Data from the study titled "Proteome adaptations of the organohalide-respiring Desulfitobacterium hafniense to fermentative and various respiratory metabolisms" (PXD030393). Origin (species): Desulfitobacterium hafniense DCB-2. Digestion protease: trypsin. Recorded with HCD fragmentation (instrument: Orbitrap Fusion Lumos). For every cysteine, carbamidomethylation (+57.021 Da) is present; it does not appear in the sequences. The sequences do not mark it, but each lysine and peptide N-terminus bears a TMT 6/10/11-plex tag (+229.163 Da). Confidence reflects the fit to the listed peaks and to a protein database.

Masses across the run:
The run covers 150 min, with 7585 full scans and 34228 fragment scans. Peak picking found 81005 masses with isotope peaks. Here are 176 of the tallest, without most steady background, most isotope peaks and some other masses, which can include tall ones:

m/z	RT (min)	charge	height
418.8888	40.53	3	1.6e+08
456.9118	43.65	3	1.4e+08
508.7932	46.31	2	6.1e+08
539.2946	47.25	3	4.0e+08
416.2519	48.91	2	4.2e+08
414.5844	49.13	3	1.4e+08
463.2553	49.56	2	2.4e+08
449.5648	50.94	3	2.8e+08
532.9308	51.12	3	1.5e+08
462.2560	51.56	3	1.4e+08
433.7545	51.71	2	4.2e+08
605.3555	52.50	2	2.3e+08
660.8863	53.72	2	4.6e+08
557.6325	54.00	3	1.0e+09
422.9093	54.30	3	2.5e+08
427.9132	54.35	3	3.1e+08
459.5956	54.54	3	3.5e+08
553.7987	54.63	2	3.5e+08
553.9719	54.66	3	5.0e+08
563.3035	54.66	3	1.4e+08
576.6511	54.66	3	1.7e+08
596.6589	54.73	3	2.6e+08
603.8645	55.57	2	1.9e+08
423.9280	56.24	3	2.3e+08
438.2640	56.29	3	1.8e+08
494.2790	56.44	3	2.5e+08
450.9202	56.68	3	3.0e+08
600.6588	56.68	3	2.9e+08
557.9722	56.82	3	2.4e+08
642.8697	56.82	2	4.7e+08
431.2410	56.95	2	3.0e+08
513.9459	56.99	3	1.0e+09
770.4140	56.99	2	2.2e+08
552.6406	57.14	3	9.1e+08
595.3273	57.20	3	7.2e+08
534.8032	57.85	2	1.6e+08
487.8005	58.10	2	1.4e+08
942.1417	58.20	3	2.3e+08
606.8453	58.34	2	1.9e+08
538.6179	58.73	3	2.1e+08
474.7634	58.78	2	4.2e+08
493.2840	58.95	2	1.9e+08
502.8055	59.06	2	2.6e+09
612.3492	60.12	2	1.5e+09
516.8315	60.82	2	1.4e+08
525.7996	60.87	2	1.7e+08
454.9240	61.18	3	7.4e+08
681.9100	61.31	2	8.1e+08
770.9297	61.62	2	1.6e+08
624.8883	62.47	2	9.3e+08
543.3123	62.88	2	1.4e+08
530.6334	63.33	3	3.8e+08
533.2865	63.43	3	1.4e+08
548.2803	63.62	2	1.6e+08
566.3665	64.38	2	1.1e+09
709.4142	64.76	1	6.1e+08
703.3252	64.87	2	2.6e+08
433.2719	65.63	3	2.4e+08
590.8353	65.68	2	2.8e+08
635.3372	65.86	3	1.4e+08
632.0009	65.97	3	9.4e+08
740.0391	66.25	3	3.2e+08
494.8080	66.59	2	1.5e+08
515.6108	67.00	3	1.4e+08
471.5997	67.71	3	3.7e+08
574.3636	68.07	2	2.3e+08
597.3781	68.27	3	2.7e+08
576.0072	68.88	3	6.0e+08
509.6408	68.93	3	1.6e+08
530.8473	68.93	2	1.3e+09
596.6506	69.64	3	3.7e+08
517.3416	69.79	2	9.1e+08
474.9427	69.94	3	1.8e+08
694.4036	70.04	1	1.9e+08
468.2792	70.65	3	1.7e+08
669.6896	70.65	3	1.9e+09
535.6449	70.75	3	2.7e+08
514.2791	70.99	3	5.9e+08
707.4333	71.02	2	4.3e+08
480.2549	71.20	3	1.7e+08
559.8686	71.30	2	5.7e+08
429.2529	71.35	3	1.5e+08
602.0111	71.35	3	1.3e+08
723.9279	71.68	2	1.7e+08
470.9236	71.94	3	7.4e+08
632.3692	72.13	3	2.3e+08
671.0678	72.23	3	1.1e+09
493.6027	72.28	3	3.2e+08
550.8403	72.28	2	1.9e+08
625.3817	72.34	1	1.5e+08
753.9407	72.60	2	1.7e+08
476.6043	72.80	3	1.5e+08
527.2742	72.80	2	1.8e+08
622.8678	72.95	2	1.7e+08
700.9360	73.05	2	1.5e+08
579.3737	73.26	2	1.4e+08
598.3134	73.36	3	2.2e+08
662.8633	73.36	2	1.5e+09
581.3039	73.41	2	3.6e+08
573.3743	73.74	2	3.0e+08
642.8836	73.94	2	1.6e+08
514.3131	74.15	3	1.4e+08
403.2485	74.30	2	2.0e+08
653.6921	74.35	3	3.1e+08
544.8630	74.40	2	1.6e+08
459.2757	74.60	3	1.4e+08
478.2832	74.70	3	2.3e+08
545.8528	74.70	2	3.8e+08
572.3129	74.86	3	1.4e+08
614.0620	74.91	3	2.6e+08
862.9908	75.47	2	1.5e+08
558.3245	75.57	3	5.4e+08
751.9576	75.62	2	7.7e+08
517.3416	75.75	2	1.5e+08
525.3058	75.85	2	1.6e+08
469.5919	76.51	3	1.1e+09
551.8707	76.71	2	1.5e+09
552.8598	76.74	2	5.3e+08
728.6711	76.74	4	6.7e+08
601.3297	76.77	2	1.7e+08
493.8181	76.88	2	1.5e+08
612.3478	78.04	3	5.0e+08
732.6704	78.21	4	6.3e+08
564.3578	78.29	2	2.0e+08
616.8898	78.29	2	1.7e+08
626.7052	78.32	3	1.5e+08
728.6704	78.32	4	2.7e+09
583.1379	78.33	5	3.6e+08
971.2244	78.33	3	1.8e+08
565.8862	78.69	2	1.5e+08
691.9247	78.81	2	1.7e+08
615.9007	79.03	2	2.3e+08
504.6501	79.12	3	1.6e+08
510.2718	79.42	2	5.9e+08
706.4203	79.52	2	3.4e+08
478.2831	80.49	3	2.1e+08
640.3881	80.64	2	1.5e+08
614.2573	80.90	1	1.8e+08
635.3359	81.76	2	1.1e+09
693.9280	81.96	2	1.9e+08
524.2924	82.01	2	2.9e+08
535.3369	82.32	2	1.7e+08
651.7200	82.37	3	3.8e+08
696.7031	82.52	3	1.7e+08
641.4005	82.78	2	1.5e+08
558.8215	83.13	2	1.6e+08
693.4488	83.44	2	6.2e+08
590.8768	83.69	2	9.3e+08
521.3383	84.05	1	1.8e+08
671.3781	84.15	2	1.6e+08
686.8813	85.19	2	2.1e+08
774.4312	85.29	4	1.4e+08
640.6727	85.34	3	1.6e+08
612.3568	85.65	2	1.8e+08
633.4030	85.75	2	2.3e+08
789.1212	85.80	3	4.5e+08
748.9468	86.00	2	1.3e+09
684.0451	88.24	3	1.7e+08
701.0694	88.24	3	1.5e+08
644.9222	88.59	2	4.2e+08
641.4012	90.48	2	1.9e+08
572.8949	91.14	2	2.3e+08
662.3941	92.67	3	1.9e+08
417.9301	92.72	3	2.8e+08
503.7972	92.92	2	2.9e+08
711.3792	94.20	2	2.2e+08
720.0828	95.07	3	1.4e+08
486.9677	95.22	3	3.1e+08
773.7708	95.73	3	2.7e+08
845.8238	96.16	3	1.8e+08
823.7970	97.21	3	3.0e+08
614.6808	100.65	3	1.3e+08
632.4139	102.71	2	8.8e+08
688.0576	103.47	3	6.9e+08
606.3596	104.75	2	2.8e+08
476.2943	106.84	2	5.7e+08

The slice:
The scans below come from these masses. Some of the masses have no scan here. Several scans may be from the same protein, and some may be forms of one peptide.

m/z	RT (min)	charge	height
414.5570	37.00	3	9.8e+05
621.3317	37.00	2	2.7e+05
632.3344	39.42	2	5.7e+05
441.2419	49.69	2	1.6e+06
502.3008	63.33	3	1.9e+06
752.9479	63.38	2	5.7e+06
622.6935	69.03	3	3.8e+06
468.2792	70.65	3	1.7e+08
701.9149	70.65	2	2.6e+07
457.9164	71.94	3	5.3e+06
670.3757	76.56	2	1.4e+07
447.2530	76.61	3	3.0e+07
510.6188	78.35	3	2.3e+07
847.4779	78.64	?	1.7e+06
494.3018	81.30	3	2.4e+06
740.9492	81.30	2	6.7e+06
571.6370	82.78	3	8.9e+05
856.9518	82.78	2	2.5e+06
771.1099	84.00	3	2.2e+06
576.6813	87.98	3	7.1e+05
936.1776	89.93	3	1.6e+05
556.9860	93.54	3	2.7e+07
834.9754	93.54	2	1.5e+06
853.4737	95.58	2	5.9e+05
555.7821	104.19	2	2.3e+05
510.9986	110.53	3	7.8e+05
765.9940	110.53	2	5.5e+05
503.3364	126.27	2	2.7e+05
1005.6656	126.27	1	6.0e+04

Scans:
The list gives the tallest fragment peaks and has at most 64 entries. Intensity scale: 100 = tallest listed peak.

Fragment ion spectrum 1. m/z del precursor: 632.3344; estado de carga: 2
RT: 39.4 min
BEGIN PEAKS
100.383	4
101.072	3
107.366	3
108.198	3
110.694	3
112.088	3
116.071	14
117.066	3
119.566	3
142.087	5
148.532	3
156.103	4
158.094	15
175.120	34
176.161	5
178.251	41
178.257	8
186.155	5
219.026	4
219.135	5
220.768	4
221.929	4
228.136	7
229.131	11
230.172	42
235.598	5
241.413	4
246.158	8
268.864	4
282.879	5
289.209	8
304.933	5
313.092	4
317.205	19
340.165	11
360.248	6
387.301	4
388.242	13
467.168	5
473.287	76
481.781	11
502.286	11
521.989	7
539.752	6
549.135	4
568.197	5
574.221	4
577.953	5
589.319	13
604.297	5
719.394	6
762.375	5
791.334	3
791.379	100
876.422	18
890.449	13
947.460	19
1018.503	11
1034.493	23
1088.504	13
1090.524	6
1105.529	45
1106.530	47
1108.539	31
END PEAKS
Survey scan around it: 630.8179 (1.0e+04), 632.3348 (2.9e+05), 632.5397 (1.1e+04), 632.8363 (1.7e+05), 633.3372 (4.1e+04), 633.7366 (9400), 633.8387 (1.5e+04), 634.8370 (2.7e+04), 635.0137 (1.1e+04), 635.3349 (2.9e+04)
Fragment ions:
175.120 → y1 +R
246.158 → y2 +A
473.287 → y4 +VQ
762.375 → y7 +SSD
876.422 → y9 +GG
947.460 → y10 +A
317.205 → b1 +S
388.242 → b2 +A
502.286 → b4 +GG
589.319 → b5 +S
791.379 → b7 +SD
890.449 → b8 +V
1018.503 → b9 +Q
158.094 → y1-NH3
229.131 → y2-NH3
289.209 → a1
360.248 → a2
228.136 → VQ internal
101.072 → imm Q
112.088 → imm R-NH3
230.172 → intact tag
Call: SAGGSSDVQAR [0.99]
Source protein: Uncharacterized protein (Dhaf_4416, B8FVL9)

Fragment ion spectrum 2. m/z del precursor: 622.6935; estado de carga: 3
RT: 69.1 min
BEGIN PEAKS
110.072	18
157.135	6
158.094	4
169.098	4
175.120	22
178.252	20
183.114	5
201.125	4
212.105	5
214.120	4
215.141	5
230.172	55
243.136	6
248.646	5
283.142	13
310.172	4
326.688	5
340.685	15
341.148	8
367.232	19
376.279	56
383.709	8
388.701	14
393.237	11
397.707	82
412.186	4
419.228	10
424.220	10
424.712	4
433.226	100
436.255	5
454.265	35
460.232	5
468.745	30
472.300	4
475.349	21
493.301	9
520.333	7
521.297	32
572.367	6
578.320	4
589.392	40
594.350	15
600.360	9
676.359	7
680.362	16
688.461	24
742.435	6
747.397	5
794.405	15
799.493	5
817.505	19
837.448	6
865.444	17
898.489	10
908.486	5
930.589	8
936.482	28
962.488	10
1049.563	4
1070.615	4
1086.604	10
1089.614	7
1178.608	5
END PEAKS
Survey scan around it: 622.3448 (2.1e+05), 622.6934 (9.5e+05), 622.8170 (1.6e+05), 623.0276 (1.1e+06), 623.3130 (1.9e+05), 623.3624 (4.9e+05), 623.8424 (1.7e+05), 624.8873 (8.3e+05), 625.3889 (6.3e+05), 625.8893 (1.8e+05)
Fragment ions:
376.279 → y1 +K
475.349 → y2 +V
589.392 → y3 +N
688.461 → y4 +V
817.505 → y5 +E
930.589 → y6 +I
367.232 → b1 +H
454.265 → b2 +S
680.362 → b4 +PE
340.685 → b4(2+)
794.405 → b5 +N
397.707 → b5(2+)
865.444 → b6 +A
433.226 → b6(2+)
936.482 → b7 +A
468.745 → b7(2+)
1049.563 → b8 +I
1178.608 → b9 +E
572.367 → y3-NH3
799.493 → y5-H2O
436.255 → b2-H2O
388.701 → b5-H2O(2+)
424.220 → b6-H2O(2+)
424.712 → b6-NH3(2+)
460.232 → b7-NH3(2+)
837.448 → a6
908.486 → a7
214.120 → VN internal
215.141 → IE-CO internal
243.136 → IE internal
341.148 → PEN internal
412.186 → PENA internal
110.072 → imm H
230.172 → intact tag
Call: HSPENAAIEVNVK [0.99]
Source protein: histidine kinase (Dhaf_4625, B8FXM5)

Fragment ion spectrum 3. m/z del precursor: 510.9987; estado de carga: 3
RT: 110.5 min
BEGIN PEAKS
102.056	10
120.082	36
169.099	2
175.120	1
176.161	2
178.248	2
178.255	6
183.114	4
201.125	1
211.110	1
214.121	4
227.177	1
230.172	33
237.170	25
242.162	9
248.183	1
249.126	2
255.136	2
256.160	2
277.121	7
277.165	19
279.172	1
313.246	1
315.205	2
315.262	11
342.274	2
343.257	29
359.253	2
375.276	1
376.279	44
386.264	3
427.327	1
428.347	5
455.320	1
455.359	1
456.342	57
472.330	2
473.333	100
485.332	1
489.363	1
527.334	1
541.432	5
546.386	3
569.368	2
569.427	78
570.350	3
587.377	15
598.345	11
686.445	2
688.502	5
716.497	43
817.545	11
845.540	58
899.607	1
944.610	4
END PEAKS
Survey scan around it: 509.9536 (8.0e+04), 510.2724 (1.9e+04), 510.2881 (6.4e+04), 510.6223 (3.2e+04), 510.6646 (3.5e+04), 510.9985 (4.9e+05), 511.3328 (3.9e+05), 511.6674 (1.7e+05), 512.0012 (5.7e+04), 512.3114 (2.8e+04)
Fragment ions:
376.279 → y1 +K
473.333 → y2 +P
237.170 → y2(2+)
587.377 → y3 +N
686.445 → y4 +V
343.257 → b1 +I
456.342 → b2 +I
569.427 → b3 +I
716.497 → b4 +F
845.540 → b5 +E
944.610 → b6 +V
359.253 → y1-NH3
455.320 → y2-H2O
569.368 → y3-H2O
570.350 → y3-NH3
315.262 → a1
428.347 → a2
541.432 → a3
688.502 → a4
817.545 → a5
214.121 → VN internal
227.177 → II internal
249.126 → FE-CO internal
277.121 → FE internal
102.056 → imm E
120.082 → imm F
230.172 → intact tag
Call: IIIFEVNPK [0.99]
Source protein: Probable butyrate:acetyl-CoA coenzyme A-transferase (Dhaf_2858, B8FXG2)

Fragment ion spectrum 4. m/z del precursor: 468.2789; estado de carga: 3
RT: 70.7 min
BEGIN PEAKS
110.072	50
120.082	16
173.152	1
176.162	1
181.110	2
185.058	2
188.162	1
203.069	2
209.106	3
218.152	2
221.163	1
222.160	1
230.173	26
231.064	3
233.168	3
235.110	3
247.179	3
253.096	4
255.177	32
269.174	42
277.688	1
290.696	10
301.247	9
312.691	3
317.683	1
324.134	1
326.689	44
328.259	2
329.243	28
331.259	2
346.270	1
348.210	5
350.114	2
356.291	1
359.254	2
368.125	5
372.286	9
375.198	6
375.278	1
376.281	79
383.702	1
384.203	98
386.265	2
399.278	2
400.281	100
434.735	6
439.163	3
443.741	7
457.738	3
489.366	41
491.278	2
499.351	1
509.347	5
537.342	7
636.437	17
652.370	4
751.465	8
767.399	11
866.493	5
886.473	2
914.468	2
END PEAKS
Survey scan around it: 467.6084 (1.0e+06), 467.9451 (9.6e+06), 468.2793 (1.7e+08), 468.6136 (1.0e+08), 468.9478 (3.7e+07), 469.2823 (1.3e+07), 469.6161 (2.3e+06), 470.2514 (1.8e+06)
Fragment ions:
376.281 → y1 +K
489.366 → y2 +I
636.437 → y3 +F
751.465 → y4 +D
866.493 → y5 +D
329.243 → b1 +V
400.281 → b2 +A
537.342 → b3 +H
269.174 → b3(2+)
652.370 → b4 +D
326.689 → b4(2+)
767.399 → b5 +D
384.203 → b5(2+)
914.468 → b6 +F
457.738 → b6(2+)
359.254 → y1-NH3
317.683 → b4-H2O(2+)
375.198 → b5-H2O(2+)
301.247 → a1
372.286 → a2
509.347 → a3
886.473 → a6
181.110 → AH-CO internal
203.069 → DD-CO internal
209.106 → AH internal
231.064 → DD internal
253.096 → HD internal
324.134 → AHD internal
368.125 → HDD internal
439.163 → AHDD internal
110.072 → imm H
120.082 → imm F
230.173 → intact tag
Call: VAHDDFIK [0.99]
Source protein: Hemerythrin-like metal-binding protein (Dhaf_0183, B8FZG8)

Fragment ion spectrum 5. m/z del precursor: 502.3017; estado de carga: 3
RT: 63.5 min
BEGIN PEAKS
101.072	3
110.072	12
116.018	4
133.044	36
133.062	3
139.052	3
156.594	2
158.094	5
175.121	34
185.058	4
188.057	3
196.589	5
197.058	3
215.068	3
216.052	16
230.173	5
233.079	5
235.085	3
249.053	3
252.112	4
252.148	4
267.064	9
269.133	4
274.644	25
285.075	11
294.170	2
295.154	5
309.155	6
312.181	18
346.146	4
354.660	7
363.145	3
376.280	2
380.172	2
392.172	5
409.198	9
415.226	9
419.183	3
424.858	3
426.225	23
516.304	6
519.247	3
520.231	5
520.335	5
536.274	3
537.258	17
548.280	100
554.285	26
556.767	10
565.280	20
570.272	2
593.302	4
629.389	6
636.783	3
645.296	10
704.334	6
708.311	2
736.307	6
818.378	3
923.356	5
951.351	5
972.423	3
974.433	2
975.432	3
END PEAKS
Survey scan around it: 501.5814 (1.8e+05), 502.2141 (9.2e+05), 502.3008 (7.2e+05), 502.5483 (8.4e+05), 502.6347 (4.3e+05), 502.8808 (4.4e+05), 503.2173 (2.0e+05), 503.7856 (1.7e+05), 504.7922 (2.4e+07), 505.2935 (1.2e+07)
Fragment ions:
376.280 → y1 +K
520.335 → y3 +GS
516.304 → b3 +GQT
629.389 → b4 +L
101.072 → imm Q
230.173 → intact tag
Call: GQTLVEQGSK [0.90]
Source protein: Efflux transporter, RND family, MFP subunit (Dhaf_4521, B8FWM4)

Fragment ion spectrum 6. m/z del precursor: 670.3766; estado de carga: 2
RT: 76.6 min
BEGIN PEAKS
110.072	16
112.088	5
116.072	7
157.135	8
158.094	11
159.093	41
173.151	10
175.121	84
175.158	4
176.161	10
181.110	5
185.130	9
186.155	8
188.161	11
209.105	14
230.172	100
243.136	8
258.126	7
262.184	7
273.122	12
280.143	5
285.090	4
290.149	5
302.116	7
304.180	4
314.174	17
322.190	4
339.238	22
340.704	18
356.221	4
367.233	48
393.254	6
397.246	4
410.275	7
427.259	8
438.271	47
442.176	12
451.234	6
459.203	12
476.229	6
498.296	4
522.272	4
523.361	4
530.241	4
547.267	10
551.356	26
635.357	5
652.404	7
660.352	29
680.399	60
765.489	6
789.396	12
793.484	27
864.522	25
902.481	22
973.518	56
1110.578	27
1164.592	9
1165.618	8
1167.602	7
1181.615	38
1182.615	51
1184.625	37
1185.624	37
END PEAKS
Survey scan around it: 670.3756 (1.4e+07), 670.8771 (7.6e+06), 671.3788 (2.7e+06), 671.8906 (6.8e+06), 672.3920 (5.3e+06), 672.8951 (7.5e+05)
Fragment ions:
175.121 → y1 +R
290.149 → y2 +D
476.229 → y3 +W
547.267 → y4 +A
660.352 → y5 +L
789.396 → y6 +E
902.481 → y7 +I
973.518 → y8 +A
367.233 → b1 +H
438.271 → b2 +A
551.356 → b3 +I
680.399 → b4 +E
340.704 → b4(2+)
793.484 → b5 +L
397.246 → b5(2+)
864.522 → b6 +A
158.094 → y1-NH3
273.122 → y2-NH3
459.203 → y3-NH3
530.241 → y4-NH3
339.238 → a1
410.275 → a2
523.361 → a3
652.404 → a4
765.489 → a5
157.135 → AI-CO internal
185.130 → AI internal
243.136 → IE internal
258.126 → AW internal
302.116 → WD internal
314.174 → AIE internal
356.221 → IEL internal
427.259 → AIEL internal
110.072 → imm H
112.088 → imm R-NH3
159.093 → imm W
230.172 → intact tag
Call: HAIELAWDR [0.99]
Source protein: Stage 0 sporulation protein A homolog (Dhaf_3481, B8FQ38)

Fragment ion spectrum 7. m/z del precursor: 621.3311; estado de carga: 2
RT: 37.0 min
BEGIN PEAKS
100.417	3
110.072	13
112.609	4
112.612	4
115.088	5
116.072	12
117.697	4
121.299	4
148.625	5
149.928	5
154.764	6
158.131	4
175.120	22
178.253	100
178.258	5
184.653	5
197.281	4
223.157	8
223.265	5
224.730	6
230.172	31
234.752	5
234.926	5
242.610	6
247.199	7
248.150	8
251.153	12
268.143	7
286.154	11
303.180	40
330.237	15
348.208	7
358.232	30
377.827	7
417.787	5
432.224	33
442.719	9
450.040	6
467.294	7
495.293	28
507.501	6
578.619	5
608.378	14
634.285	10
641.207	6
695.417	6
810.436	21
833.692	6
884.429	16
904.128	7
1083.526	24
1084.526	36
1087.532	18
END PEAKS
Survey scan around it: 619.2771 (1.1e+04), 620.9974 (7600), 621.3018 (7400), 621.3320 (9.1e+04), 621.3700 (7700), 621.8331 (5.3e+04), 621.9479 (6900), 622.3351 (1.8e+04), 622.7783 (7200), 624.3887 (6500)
Fragment ions:
175.120 → y1 +R
303.180 → y2 +Q
432.224 → y3 +E
634.285 → y5 +SD
884.429 → y7 +HL
442.719 → y7(2+)
358.232 → b1 +Q
495.293 → b2 +H
608.378 → b3 +L
695.417 → b4 +S
348.208 → b4(2+)
810.436 → b5 +D
286.154 → y2-NH3
330.237 → a1
467.294 → a2
223.157 → HL-CO internal
251.153 → HL internal
110.072 → imm H
230.172 → intact tag
Call: QHLSDEQR [0.99]
Source protein: histidine kinase (Dhaf_4625, B8FXM5)

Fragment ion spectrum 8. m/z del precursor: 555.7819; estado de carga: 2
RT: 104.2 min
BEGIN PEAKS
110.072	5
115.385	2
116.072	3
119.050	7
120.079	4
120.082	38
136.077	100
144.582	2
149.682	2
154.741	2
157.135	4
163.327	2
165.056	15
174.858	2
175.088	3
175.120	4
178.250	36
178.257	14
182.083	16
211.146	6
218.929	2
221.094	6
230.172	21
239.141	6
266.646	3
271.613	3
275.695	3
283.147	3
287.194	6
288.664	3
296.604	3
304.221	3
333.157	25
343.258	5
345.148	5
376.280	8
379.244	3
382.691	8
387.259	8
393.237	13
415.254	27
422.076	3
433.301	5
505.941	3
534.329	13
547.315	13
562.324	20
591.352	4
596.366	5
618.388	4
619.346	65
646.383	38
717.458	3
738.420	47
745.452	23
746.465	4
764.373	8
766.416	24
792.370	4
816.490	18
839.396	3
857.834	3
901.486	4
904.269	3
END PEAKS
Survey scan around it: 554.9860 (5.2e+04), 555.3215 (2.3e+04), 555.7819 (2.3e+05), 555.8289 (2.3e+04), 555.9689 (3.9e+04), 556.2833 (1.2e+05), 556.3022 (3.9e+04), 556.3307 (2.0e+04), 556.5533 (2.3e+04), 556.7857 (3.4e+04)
Fragment ions:
182.083 → y1 +Y
345.148 → y2 +Y
287.194 → b1 +G
415.254 → b2 +Q
562.324 → b3 +F
619.346 → b4 +G
766.416 → b5 +F
387.259 → a2
534.329 → a3
591.352 → a4
738.420 → a5
333.157 → QFG internal
120.082 → imm F
136.077 → imm Y
230.172 → intact tag
Call: GQFGFYY [0.98]
Source protein: Thioredoxin domain protein (Dhaf_0850, B8FX27)

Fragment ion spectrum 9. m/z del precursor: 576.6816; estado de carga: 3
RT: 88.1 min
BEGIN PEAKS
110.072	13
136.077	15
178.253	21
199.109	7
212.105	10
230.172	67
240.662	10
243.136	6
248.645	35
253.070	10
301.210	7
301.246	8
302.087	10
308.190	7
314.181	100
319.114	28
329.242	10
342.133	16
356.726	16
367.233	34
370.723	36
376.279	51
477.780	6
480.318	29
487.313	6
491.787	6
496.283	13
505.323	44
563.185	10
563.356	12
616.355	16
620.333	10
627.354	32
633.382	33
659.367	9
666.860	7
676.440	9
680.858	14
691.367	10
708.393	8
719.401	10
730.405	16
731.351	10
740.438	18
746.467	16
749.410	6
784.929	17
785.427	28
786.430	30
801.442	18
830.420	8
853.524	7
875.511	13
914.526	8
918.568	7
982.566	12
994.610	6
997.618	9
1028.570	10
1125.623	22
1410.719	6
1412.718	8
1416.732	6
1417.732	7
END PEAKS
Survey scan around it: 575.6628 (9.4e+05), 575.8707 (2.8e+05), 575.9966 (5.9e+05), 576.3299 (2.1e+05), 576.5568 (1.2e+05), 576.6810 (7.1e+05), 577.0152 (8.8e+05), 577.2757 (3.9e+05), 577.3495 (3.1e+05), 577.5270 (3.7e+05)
Fragment ions:
376.279 → y1 +K
505.323 → y2 +E
633.382 → y3 +Q
746.467 → y4 +L
875.511 → y5 +E
367.233 → b1 +H
480.318 → b2 +L
240.662 → b2(2+)
627.354 → b3 +M(ox)
314.181 → b3(2+)
740.438 → b4 +L
370.723 → b4(2+)
853.524 → b5 +L
982.566 → b6 +E
491.787 → b6(2+)
487.313 → y2-H2O
616.355 → y3-NH3
308.190 → y3-H2O(2+)
563.356 → b3-CH4SO
676.440 → b4-CH4SO
918.568 → b6-CH4SO
243.136 → LE internal
110.072 → imm H
230.172 → intact tag
Call: HLM(ox)LLELQEK [0.99]
Source protein: Uncharacterized protein (Dhaf_4416, B8FVL9)

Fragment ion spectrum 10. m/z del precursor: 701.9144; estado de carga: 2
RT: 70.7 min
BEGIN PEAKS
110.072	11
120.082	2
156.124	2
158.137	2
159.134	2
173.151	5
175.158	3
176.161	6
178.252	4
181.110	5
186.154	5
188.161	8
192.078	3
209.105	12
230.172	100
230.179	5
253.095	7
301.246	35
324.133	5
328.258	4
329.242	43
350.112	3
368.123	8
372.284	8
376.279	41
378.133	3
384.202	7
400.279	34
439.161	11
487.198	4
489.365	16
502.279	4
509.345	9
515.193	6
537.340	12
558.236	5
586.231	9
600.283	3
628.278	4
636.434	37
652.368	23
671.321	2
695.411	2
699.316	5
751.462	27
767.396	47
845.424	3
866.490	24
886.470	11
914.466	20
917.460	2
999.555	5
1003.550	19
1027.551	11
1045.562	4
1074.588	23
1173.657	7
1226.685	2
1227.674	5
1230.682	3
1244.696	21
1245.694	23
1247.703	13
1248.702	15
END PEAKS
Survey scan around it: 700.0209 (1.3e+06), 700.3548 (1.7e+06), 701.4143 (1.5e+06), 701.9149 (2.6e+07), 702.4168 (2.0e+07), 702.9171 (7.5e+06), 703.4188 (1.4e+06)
Same neutral mass as scan 4, in a different charge state and at about the same time. The peaks in common include that scan's b5, b5(2+), b6, y1, y2, y3, y4 and y5.
Fragment ions:
376.279 → y1 +K
489.365 → y2 +I
636.434 → y3 +F
751.462 → y4 +D
866.490 → y5 +D
1003.550 → y6 +H
502.279 → y6(2+)
1074.588 → y7 +A
329.242 → b1 +V
400.279 → b2 +A
537.340 → b3 +H
652.368 → b4 +D
767.396 → b5 +D
384.202 → b5(2+)
914.466 → b6 +F
1027.551 → b7 +I
301.246 → a1
372.284 → a2
509.345 → a3
886.470 → a6
999.555 → a7
181.110 → AH-CO internal
209.105 → AH internal
253.095 → HD internal
324.133 → AHD internal
368.123 → HDD internal
378.133 → DDF internal
439.161 → AHDD internal
515.193 → HDDF internal
110.072 → imm H
120.082 → imm F
230.172 → intact tag
Call: VAHDDFIK [0.99]
Source protein: Hemerythrin-like metal-binding protein (Dhaf_0183, B8FZG8)

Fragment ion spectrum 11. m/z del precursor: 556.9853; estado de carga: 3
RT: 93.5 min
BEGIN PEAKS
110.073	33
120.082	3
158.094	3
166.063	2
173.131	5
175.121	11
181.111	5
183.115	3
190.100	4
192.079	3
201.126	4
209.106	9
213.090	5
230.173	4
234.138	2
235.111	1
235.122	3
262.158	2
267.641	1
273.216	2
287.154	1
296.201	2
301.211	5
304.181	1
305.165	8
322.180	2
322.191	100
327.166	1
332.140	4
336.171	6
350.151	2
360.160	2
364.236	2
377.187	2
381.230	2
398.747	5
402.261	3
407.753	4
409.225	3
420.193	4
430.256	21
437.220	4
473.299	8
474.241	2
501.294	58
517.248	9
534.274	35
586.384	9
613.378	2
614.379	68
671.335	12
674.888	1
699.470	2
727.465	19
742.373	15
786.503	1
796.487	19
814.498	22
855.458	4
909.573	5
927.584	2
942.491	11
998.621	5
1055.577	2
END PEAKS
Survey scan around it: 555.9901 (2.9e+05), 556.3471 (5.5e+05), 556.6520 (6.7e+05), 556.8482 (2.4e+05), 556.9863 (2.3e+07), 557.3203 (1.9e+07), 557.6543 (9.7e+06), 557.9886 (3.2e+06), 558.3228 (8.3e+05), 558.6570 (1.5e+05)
Fragment ions:
175.121 → y1 +R
322.191 → y2 +F
437.220 → y3 +D
534.274 → y4 +P
267.641 → y4(2+)
671.335 → y5 +H
336.171 → y5(2+)
742.373 → y6 +A
855.458 → y7 +I
942.491 → y8 +S
1055.577 → y9 +I
301.211 → b1 +A
430.256 → b2 +E
501.294 → b3 +A
614.379 → b4 +L
727.465 → b5 +I
814.498 → b6 +S
927.584 → b7 +I
998.621 → b8 +A
158.094 → y1-NH3
304.181 → y2-H2O
305.165 → y2-NH3
420.193 → y3-NH3
517.248 → y4-NH3
327.166 → y5-H2O(2+)
796.487 → b6-H2O
909.573 → b7-H2O
273.216 → a1
402.261 → a2
473.299 → a3
586.384 → a4
699.470 → a5
786.503 → a6
173.131 → IS-CO internal
181.111 → AH-CO internal
183.115 → IS-H2O internal
201.126 → IS internal
209.106 → AH internal
213.090 → PD internal
235.122 → HP internal
350.151 → HPD internal
360.160 → PDF internal
409.225 → SIAH internal
110.073 → imm H
120.082 → imm F
230.173 → intact tag
Call: AEALISIAHPDFR [0.99]
Source protein: Probable butyrate:acetyl-CoA coenzyme A-transferase (Dhaf_2858, B8FXG2)

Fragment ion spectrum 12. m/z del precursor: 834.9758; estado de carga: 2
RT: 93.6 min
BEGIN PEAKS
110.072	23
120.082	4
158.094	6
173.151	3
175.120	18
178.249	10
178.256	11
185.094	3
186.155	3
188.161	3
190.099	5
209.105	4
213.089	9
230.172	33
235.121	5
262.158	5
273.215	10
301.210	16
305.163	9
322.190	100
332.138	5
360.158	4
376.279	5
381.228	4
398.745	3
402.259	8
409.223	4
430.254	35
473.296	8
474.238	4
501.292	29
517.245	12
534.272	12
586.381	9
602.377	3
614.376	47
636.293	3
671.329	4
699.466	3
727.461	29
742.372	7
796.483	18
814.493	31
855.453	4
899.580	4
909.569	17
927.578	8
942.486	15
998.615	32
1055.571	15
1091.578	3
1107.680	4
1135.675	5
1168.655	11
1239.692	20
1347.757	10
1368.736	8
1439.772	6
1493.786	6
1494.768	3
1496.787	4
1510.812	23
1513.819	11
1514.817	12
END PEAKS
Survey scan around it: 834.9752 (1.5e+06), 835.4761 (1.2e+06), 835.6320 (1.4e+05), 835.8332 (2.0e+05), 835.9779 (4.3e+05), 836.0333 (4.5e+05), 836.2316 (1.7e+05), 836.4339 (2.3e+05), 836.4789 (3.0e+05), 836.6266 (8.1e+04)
Same neutral mass as scan 11, in a different charge state and at about the same time. Shared peaks include scan 11's y1, y2, y4, y5, y6, y7, y8 and y9.
Fragment ions:
175.120 → y1 +R
322.190 → y2 +F
534.272 → y4 +PD
671.329 → y5 +H
742.372 → y6 +A
855.453 → y7 +I
942.486 → y8 +S
1055.571 → y9 +I
1168.655 → y10 +L
1239.692 → y11 +A
1368.736 → y12 +E
301.210 → b1 +A
430.254 → b2 +E
501.292 → b3 +A
614.376 → b4 +L
727.461 → b5 +I
814.493 → b6 +S
927.578 → b7 +I
998.615 → b8 +A
1135.675 → b9 +H
1347.757 → b11 +PD
158.094 → y1-NH3
305.163 → y2-NH3
517.245 → y4-NH3
796.483 → b6-H2O
909.569 → b7-H2O
273.215 → a1
402.259 → a2
473.296 → a3
586.381 → a4
699.466 → a5
899.580 → a7
1107.680 → a9
185.094 → PD-CO internal
209.105 → AH internal
213.089 → PD internal
235.121 → HP internal
360.158 → PDF internal
409.223 → SIAH internal
110.072 → imm H
120.082 → imm F
230.172 → intact tag
Call: AEALISIAHPDFR [0.99]
Source protein: Probable butyrate:acetyl-CoA coenzyme A-transferase (Dhaf_2858, B8FXG2)

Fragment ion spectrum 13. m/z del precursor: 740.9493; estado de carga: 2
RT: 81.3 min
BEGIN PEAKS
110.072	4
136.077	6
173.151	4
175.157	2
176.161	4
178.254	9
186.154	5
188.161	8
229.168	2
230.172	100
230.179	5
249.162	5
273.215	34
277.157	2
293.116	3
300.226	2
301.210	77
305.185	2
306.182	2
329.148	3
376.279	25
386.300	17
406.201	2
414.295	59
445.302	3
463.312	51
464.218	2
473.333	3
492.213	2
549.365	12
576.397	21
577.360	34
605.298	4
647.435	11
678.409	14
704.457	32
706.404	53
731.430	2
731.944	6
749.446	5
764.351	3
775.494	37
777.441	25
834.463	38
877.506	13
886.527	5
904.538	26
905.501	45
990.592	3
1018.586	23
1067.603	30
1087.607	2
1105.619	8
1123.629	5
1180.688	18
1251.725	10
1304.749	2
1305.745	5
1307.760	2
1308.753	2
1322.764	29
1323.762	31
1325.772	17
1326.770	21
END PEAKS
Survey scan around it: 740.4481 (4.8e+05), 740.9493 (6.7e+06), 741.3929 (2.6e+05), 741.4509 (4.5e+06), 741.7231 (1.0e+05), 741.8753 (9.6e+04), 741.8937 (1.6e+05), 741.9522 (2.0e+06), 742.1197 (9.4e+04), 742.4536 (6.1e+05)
Fragment ions:
376.279 → y1 +K
463.312 → y2 +S
576.397 → y3 +I
647.435 → y4 +A
704.457 → y5 +G
775.494 → y6 +A
904.538 → y7 +E
1067.603 → y8 +Y
1180.688 → y9 +L
301.210 → b1 +A
414.295 → b2 +L
577.360 → b3 +Y
706.404 → b4 +E
777.441 → b5 +A
834.463 → b6 +G
905.501 → b7 +A
1018.586 → b8 +I
1105.619 → b9 +S
445.302 → y2-H2O
886.527 → y7-H2O
1087.607 → b9-H2O
273.215 → a1
386.300 → a2
549.365 → a3
678.409 → a4
749.446 → a5
877.506 → a7
990.592 → a8
731.944 → parent-H2O(2+)
249.162 → LY-CO internal
277.157 → LY internal
293.116 → YE internal
329.148 → EAGA internal
406.201 → LYE internal
136.077 → imm Y
230.172 → intact tag
Call: ALYEAGAISK [0.99]
Source protein: Efflux transporter, RND family, MFP subunit (Dhaf_4521, B8FWM4)

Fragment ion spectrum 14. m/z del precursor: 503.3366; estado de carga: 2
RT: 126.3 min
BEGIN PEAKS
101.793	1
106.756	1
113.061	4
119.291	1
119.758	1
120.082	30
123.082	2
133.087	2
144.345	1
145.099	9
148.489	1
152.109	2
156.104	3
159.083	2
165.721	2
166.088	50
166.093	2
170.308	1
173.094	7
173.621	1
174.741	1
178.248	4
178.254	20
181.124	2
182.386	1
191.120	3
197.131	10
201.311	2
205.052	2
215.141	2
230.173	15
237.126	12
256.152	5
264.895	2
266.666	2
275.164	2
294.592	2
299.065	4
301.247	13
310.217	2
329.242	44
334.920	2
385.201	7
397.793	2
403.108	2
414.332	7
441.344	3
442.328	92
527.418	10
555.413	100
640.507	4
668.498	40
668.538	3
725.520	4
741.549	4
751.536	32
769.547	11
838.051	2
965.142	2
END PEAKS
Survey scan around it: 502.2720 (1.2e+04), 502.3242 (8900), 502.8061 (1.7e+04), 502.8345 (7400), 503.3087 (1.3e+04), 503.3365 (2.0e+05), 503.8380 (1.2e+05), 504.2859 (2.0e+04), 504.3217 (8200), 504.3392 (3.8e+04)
Fragment ions:
166.088 → y1 +F
237.126 → y2 +A
329.242 → b1 +V
442.328 → b2 +I
555.413 → b3 +I
668.498 → b4 +L
769.547 → b5 +T
751.536 → b5-H2O
301.247 → a1
414.332 → a2
527.418 → a3
640.507 → a4
741.549 → a5
145.099 → TA-CO internal
173.094 → TA internal
197.131 → LT-H2O internal
215.141 → LT internal
120.082 → imm F
230.173 → intact tag
Call: VIILTAF [0.98]
Source protein: Stage 0 sporulation protein A homolog (Dhaf_3481, B8FQ38)

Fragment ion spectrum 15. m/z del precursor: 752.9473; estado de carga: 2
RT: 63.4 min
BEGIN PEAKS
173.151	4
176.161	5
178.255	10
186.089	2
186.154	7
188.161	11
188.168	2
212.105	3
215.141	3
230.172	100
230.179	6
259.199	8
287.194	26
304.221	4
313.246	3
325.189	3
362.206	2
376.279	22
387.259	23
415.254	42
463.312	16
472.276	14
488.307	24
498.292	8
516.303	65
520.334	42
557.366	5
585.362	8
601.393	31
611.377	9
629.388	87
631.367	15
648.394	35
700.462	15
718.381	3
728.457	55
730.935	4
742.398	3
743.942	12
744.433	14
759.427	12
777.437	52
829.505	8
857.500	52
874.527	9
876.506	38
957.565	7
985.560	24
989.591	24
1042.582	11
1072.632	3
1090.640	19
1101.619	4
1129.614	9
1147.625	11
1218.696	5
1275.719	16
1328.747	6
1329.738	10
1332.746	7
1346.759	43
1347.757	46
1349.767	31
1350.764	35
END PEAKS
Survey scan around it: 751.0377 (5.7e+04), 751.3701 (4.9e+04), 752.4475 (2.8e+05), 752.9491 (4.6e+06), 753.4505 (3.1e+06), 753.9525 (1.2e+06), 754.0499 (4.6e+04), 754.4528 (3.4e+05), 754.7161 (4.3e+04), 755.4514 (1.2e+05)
The same neutral mass as scan 5, at another charge and at about the same time. Recurring here: scan 5's b3, b4, y1 and y3.
Fragment ions:
376.279 → y1 +K
463.312 → y2 +S
520.334 → y3 +G
648.394 → y4 +Q
777.437 → y5 +E
876.506 → y6 +V
989.591 → y7 +L
1090.640 → y8 +T
1218.696 → y9 +Q
287.194 → b1 +G
415.254 → b2 +Q
516.303 → b3 +T
629.388 → b4 +L
728.457 → b5 +V
857.500 → b6 +E
985.560 → b7 +Q
1042.582 → b8 +G
1129.614 → b9 +S
631.367 → y4-NH3
759.427 → y5-H2O
1072.632 → y8-H2O
498.292 → b3-H2O
611.377 → b4-H2O
259.199 → a1
387.259 → a2
488.307 → a3
601.393 → a4
700.462 → a5
829.505 → a6
957.565 → a7
1101.619 → a9
743.942 → parent-H2O(2+)
744.433 → parent-NH3(2+)
186.089 → QG internal
215.141 → TL internal
230.172 → intact tag
Call: GQTLVEQGSK [0.99]
Source protein: Efflux transporter, RND family, MFP subunit (Dhaf_4521, B8FWM4)

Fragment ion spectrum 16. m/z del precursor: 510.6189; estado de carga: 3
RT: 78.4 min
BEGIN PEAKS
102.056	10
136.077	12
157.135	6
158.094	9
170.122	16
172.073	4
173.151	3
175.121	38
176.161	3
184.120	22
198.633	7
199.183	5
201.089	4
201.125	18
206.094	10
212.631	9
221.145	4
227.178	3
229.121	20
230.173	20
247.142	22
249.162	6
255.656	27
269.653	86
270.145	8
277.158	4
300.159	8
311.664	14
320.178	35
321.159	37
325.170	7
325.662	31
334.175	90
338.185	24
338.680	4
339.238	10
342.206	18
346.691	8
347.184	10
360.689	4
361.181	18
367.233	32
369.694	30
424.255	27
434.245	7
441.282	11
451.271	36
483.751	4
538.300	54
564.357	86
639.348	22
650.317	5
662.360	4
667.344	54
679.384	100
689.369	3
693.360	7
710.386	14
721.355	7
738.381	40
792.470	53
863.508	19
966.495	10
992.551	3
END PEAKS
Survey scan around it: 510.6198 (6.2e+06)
Fragment ions:
175.121 → y1 +R
338.185 → y2 +Y
451.271 → y3 +I
564.357 → y4 +L
679.384 → y5 +D
792.470 → y6 +L
863.508 → y7 +A
992.551 → y8 +E
367.233 → b1 +H
184.120 → b1(2+)
424.255 → b2 +G
212.631 → b2(2+)
538.300 → b3 +N
269.653 → b3(2+)
667.344 → b4 +E
334.175 → b4(2+)
738.381 → b5 +A
369.694 → b5(2+)
966.495 → b7 +LD
483.751 → b7(2+)
158.094 → y1-NH3
320.178 → y2-H2O
321.159 → y2-NH3
434.245 → y3-NH3
662.360 → y5-NH3
650.317 → b4-NH3
325.170 → b4-H2O(2+)
325.662 → b4-NH3(2+)
721.355 → b5-NH3
360.689 → b5-H2O(2+)
361.181 → b5-NH3(2+)
339.238 → a1
639.348 → a4
710.386 → a5
172.073 → GN internal
199.183 → LI-CO internal
201.089 → EA internal
201.125 → LD-CO internal
227.178 → LI internal
229.121 → LD internal
249.162 → IY-CO internal
277.158 → IY internal
300.159 → ALD internal
342.206 → LDL internal
102.056 → imm E
136.077 → imm Y
230.173 → intact tag
Call: HGNEALDLIYR [0.99]
Source protein: Stage 0 sporulation protein A homolog (Dhaf_3481, B8FQ38)

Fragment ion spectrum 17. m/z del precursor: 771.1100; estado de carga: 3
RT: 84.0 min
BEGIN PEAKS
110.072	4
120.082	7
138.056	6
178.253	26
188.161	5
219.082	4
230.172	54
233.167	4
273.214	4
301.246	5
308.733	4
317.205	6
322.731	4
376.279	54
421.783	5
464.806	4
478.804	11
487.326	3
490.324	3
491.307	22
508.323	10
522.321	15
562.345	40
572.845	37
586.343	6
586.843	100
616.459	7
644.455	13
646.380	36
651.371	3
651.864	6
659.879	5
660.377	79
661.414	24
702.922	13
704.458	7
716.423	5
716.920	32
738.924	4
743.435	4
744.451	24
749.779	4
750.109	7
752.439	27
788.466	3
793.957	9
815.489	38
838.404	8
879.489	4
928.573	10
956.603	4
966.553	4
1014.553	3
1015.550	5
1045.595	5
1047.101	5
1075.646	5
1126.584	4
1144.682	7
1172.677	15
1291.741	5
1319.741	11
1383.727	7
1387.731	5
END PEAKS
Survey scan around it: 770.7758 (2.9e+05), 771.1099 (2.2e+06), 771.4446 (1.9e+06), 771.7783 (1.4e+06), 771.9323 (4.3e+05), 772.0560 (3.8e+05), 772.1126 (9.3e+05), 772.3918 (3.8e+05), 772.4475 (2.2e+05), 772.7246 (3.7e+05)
Fragment ions:
376.279 → y1 +K
491.307 → y2 +D
562.345 → y3 +A
661.414 → y4 +V
879.489 → y6 +AM(ox)
644.455 → b2 +GK
322.731 → b2(2+)
421.783 → b4(2+) +PT
956.603 → b5 +N
478.804 → b5(2+)
522.321 → b6(2+) +S
1172.677 → b7 +E
586.843 → b7(2+)
1319.741 → b8 +F
660.377 → b8(2+)
716.920 → b9(2+) +I
752.439 → b10(2+) +A
744.451 → y5-CH4SO
815.489 → y6-CH4SO
928.573 → y7-CH4SO
1075.646 → y8-CH4SO
651.371 → b8-H2O(2+)
651.864 → b8-NH3(2+)
743.435 → b10-H2O(2+)
616.459 → a2
1144.682 → a7
749.779 → parent-CH4SO(3+)
219.082 → AM(ox) internal
120.082 → imm F
230.172 → intact tag
750.109 → parent-CH4SO(3+) 13C
Call: GKPTNSEFIAM(ox)VADK [0.99]
Source protein: Stage 0 sporulation protein A homolog (Dhaf_3481, B8FQ38)

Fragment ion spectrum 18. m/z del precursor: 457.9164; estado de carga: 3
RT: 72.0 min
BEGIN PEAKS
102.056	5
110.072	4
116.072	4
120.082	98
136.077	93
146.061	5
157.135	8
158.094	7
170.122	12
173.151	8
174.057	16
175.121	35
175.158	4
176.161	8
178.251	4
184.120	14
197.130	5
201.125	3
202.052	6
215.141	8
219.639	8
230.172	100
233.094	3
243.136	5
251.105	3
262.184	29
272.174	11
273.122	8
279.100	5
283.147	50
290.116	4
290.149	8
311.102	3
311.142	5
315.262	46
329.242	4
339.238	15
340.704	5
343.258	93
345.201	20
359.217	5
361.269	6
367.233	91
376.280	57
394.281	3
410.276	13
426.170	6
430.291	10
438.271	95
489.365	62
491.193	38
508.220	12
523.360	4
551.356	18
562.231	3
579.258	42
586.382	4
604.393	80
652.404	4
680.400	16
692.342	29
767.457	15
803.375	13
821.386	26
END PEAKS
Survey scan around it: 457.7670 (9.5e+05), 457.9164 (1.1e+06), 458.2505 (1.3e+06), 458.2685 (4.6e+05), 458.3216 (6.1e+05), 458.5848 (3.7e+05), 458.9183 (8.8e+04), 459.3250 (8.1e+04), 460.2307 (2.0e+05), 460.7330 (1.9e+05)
Against scan 6, the neutral mass is about 31.99 Da heavier. Recurring here: scan 6's b1, b2, b3, b4, b4(2+), y1 and y2. Moved by the same mass: that scan's y3 to 508.220, y4 to 579.258, y5 to 692.342, y6 to 821.386.
Fragment ions:
175.121 → y1 +R
290.149 → y2 +D
508.220 → y3 +W(diox)
579.258 → y4 +A
692.342 → y5 +L
821.386 → y6 +E
367.233 → b1 +H
184.120 → b1(2+)
438.271 → b2 +A
219.639 → b2(2+)
551.356 → b3 +I
680.400 → b4 +E
340.704 → b4(2+)
158.094 → y1-NH3
273.122 → y2-NH3
491.193 → y3-NH3
562.231 → y4-NH3
803.375 → y6-H2O
339.238 → a1
410.276 → a2
523.360 → a3
652.404 → a4
102.056 → imm E
110.072 → imm H
230.172 → intact tag
Call: HAIELAW(diox)DR [0.90]
Source protein: Stage 0 sporulation protein A homolog (Dhaf_3481, B8FQ38)

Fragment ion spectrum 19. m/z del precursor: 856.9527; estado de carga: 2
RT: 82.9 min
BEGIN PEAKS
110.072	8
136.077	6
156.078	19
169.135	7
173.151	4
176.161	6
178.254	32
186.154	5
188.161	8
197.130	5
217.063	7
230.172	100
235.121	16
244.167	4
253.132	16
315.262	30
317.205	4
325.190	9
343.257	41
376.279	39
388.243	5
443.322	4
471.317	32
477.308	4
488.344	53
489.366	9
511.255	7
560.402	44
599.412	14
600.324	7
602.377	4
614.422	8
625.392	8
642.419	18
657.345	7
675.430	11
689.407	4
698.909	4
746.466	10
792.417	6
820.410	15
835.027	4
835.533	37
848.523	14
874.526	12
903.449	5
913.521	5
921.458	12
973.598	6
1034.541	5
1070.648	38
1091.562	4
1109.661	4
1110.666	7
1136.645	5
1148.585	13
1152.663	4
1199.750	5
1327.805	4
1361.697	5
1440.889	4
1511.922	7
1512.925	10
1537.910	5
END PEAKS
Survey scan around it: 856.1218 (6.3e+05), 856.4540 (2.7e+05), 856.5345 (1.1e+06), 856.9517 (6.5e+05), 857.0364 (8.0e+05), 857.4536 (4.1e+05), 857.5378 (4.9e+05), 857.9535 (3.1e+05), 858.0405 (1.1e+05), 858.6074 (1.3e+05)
Fragment ions:
156.078 → y1 +H
253.132 → y2 +P
317.205 → b1 +S
388.243 → b2 +A
600.324 → b4 +PD
657.345 → b5 +G
820.410 → b6 +Y
921.458 → b7 +T
1034.541 → b8 +I
1091.562 → b9 +G
1148.585 → b10 +G
1361.697 → b12 +VN
235.121 → y2-H2O
903.449 → b7-H2O
792.417 → a6
110.072 → imm H
136.077 → imm Y
230.172 → intact tag
Call: SAPDGYTIGGVNVPH [0.99]
Source protein: Uncharacterized protein (Dhaf_4416, B8FVL9)

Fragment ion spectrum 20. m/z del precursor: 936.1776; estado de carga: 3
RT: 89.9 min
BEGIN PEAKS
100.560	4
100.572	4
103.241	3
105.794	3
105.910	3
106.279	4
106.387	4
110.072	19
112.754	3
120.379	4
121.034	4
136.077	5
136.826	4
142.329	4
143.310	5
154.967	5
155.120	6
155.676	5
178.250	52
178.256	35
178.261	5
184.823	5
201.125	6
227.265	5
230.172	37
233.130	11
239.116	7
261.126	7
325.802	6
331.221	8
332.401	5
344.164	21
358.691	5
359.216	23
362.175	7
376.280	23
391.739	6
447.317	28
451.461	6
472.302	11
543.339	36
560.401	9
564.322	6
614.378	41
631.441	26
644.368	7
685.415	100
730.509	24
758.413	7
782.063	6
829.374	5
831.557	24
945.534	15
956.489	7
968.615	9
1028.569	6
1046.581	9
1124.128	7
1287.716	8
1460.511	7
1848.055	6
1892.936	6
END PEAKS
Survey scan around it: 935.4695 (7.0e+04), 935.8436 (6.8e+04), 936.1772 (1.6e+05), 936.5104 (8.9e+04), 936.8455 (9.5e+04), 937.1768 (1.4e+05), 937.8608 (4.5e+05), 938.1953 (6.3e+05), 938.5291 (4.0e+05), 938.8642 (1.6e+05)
Fragment ions:
376.280 → y1 +K
447.317 → y2 +A
560.401 → y3 +I
631.441 → y4 +A
730.509 → y5 +V
831.557 → y6 +T
968.615 → y7 +H
359.216 → b1 +E
472.302 → b2 +L
543.339 → b3 +A
614.378 → b4 +A
685.415 → b5 +A
945.534 → b7 +PY
1046.581 → b8 +T
1028.569 → b8-H2O
331.221 → a1
201.125 → TV internal
233.130 → PY-CO internal
239.116 → TH internal
261.126 → PY internal
344.164 → PYT-H2O internal
362.175 → PYT internal
110.072 → imm H
136.077 → imm Y
230.172 → intact tag
Call: ELAAAPYTVM(ox)EVCGTHTVAIAK [0.99]
Source protein: Hydrogenase expression/formation protein HypD (Dhaf_3634, B8FQW4)

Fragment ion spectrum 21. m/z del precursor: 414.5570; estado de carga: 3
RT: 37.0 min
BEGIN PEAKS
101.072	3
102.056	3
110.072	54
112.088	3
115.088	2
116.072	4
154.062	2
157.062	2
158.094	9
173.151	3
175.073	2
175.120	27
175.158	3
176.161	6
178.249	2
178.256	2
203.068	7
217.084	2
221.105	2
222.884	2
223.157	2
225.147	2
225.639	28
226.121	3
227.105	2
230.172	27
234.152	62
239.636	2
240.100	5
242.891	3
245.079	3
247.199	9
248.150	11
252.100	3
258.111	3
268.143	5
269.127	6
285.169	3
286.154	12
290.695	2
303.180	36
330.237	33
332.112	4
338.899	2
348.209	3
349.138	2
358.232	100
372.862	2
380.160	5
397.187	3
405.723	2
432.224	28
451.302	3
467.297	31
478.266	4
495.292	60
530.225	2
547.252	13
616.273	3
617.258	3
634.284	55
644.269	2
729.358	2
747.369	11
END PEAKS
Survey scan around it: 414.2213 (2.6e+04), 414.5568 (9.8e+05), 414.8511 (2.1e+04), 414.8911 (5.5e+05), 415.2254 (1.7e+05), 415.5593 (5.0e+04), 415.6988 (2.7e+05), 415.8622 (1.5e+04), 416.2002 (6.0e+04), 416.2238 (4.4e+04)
Same neutral mass as scan 7, in a different charge state and at about the same time. Shared peaks include that scan's b1, b2, b4(2+), y1, y2, y3 and y5.
Fragment ions:
175.120 → y1 +R
303.180 → y2 +Q
432.224 → y3 +E
547.252 → y4 +D
634.284 → y5 +S
747.369 → y6 +L
358.232 → b1 +Q
495.292 → b2 +H
248.150 → b2(2+)
348.209 → b4(2+) +LS
405.723 → b5(2+) +D
158.094 → y1-NH3
285.169 → y2-H2O
286.154 → y2-NH3
530.225 → y4-NH3
616.273 → y5-H2O
617.258 → y5-NH3
729.358 → y6-H2O
478.266 → b2-NH3
239.636 → b2-NH3(2+)
330.237 → a1
467.297 → a2
175.073 → SD-CO internal
203.068 → SD internal
217.084 → DE-CO internal
240.100 → EQ-H2O internal
245.079 → DE internal
258.111 → EQ internal
332.112 → SDE internal
101.072 → imm Q
102.056 → imm E
110.072 → imm H
112.088 → imm R-NH3
230.172 → intact tag
Call: QHLSDEQR [0.99]
Source protein: histidine kinase (Dhaf_4625, B8FXM5)

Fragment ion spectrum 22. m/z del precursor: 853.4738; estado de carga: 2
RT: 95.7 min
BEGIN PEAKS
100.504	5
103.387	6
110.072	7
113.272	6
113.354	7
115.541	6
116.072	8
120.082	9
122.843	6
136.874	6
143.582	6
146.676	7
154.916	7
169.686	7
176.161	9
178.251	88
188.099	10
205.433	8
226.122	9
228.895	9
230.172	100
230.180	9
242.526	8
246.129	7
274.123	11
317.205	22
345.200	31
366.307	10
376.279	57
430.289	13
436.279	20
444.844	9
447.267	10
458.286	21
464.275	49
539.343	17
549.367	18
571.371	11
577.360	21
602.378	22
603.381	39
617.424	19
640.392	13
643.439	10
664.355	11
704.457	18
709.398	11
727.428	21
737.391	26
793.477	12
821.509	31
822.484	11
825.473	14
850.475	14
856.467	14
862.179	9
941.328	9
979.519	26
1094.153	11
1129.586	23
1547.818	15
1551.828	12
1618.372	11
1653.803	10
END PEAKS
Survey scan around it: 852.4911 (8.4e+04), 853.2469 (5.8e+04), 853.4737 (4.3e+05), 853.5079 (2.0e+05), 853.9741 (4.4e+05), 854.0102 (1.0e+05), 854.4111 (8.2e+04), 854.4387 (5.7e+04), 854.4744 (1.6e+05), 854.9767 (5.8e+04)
Fragment ions:
376.279 → y1 +K
539.343 → y2 +Y
640.392 → y3 +T
727.428 → y4 +S
856.467 → y5 +E
1129.586 → y7 +CL
317.205 → b1 +S
464.275 → b2 +F
577.360 → b3 +I
737.391 → b4 +C
850.475 → b5 +L
979.519 → b6 +E
436.279 → a2
549.367 → a3
709.398 → a4
822.484 → a5
120.082 → imm F
230.172 → intact tag
Call: SFICLESTYK [0.99]
Source protein: Probable butyrate:acetyl-CoA coenzyme A-transferase (Dhaf_2858, B8FXG2)

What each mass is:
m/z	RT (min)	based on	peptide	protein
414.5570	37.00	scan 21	QHLSDEQR	histidine kinase (B8FXM5)
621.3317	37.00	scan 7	QHLSDEQR	histidine kinase (B8FXM5)
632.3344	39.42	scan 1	SAGGSSDVQAR	Uncharacterized protein (B8FVL9)
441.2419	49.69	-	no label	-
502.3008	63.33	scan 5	GQTLVEQGSK	Efflux transporter, RND family, MFP subunit (B8FWM4)
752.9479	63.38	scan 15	GQTLVEQGSK	Efflux transporter, RND family, MFP subunit (B8FWM4)
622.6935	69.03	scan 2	HSPENAAIEVNVK	histidine kinase (B8FXM5)
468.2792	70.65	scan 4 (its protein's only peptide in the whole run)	VAHDDFIK	Hemerythrin-like metal-binding protein (B8FZG8) (rests on one peptide)
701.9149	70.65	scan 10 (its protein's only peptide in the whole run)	VAHDDFIK	Hemerythrin-like metal-binding protein (B8FZG8) (rests on one peptide)
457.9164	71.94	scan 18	HAIELAW(diox)DR	Stage 0 sporulation protein A homolog (B8FQ38)
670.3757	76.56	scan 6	HAIELAWDR	Stage 0 sporulation protein A homolog (B8FQ38)
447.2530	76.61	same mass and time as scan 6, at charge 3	HAIELAWDR	Stage 0 sporulation protein A homolog (B8FQ38)
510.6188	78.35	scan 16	HGNEALDLIYR	Stage 0 sporulation protein A homolog (B8FQ38)
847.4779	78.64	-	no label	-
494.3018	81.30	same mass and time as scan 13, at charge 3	ALYEAGAISK	Efflux transporter, RND family, MFP subunit (B8FWM4)
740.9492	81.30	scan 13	ALYEAGAISK	Efflux transporter, RND family, MFP subunit (B8FWM4)
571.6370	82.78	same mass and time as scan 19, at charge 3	SAPDGYTIGGVNVPH	Uncharacterized protein (B8FVL9)
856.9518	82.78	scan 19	SAPDGYTIGGVNVPH	Uncharacterized protein (B8FVL9)
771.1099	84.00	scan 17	GKPTNSEFIAM(ox)VADK	Stage 0 sporulation protein A homolog (B8FQ38)
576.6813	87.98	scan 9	HLM(ox)LLELQEK	Uncharacterized protein (B8FVL9)
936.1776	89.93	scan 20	ELAAAPYTVM(ox)EVCGTHTVAIAK	Hydrogenase expression/formation protein HypD (B8FQW4)
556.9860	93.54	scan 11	AEALISIAHPDFR	Probable butyrate:acetyl-CoA coenzyme A-transferase (B8FXG2)
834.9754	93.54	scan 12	AEALISIAHPDFR	Probable butyrate:acetyl-CoA coenzyme A-transferase (B8FXG2)
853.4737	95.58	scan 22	SFICLESTYK	Probable butyrate:acetyl-CoA coenzyme A-transferase (B8FXG2)
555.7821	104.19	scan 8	GQFGFYY	Thioredoxin domain protein (B8FX27)
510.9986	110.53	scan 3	IIIFEVNPK	Probable butyrate:acetyl-CoA coenzyme A-transferase (B8FXG2)
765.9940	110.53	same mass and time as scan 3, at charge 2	IIIFEVNPK	Probable butyrate:acetyl-CoA coenzyme A-transferase (B8FXG2)
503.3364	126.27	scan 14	VIILTAF	Stage 0 sporulation protein A homolog (B8FQ38)
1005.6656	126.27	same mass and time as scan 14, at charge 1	VIILTAF	Stage 0 sporulation protein A homolog (B8FQ38)

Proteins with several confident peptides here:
- Scans 1, 9 and 19: 3 peptides of Uncharacterized protein (Dhaf_4416, B8FVL9). These scans cover residues 47-57, 92-106 and 173-182 of its 327 residues.
- Scans 2, 7 and 21: 2 peptides of histidine kinase (Dhaf_4625, B8FXM5). These scans cover residues 258-265 and 407-419 of its 505 residues.
- Scans 3, 11, 12 and 22: 3 peptides of Probable butyrate:acetyl-CoA coenzyme A-transferase (Dhaf_2858, B8FXG2). These scans cover residues 151-159, 357-366 and 414-426 of its 446 residues.
- Scans 5, 13 and 15: 2 peptides of Efflux transporter, RND family, MFP subunit (Dhaf_4521, B8FWM4). These scans cover residues 138-147 and 361-370 of its 379 residues.
- Scans 6, 14, 16, 17 and 18: 4 peptides of Stage 0 sporulation protein A homolog (Dhaf_3481, B8FQ38). These scans cover residues 38-48, 81-87, 224-232 and 251-265 of its 272 residues.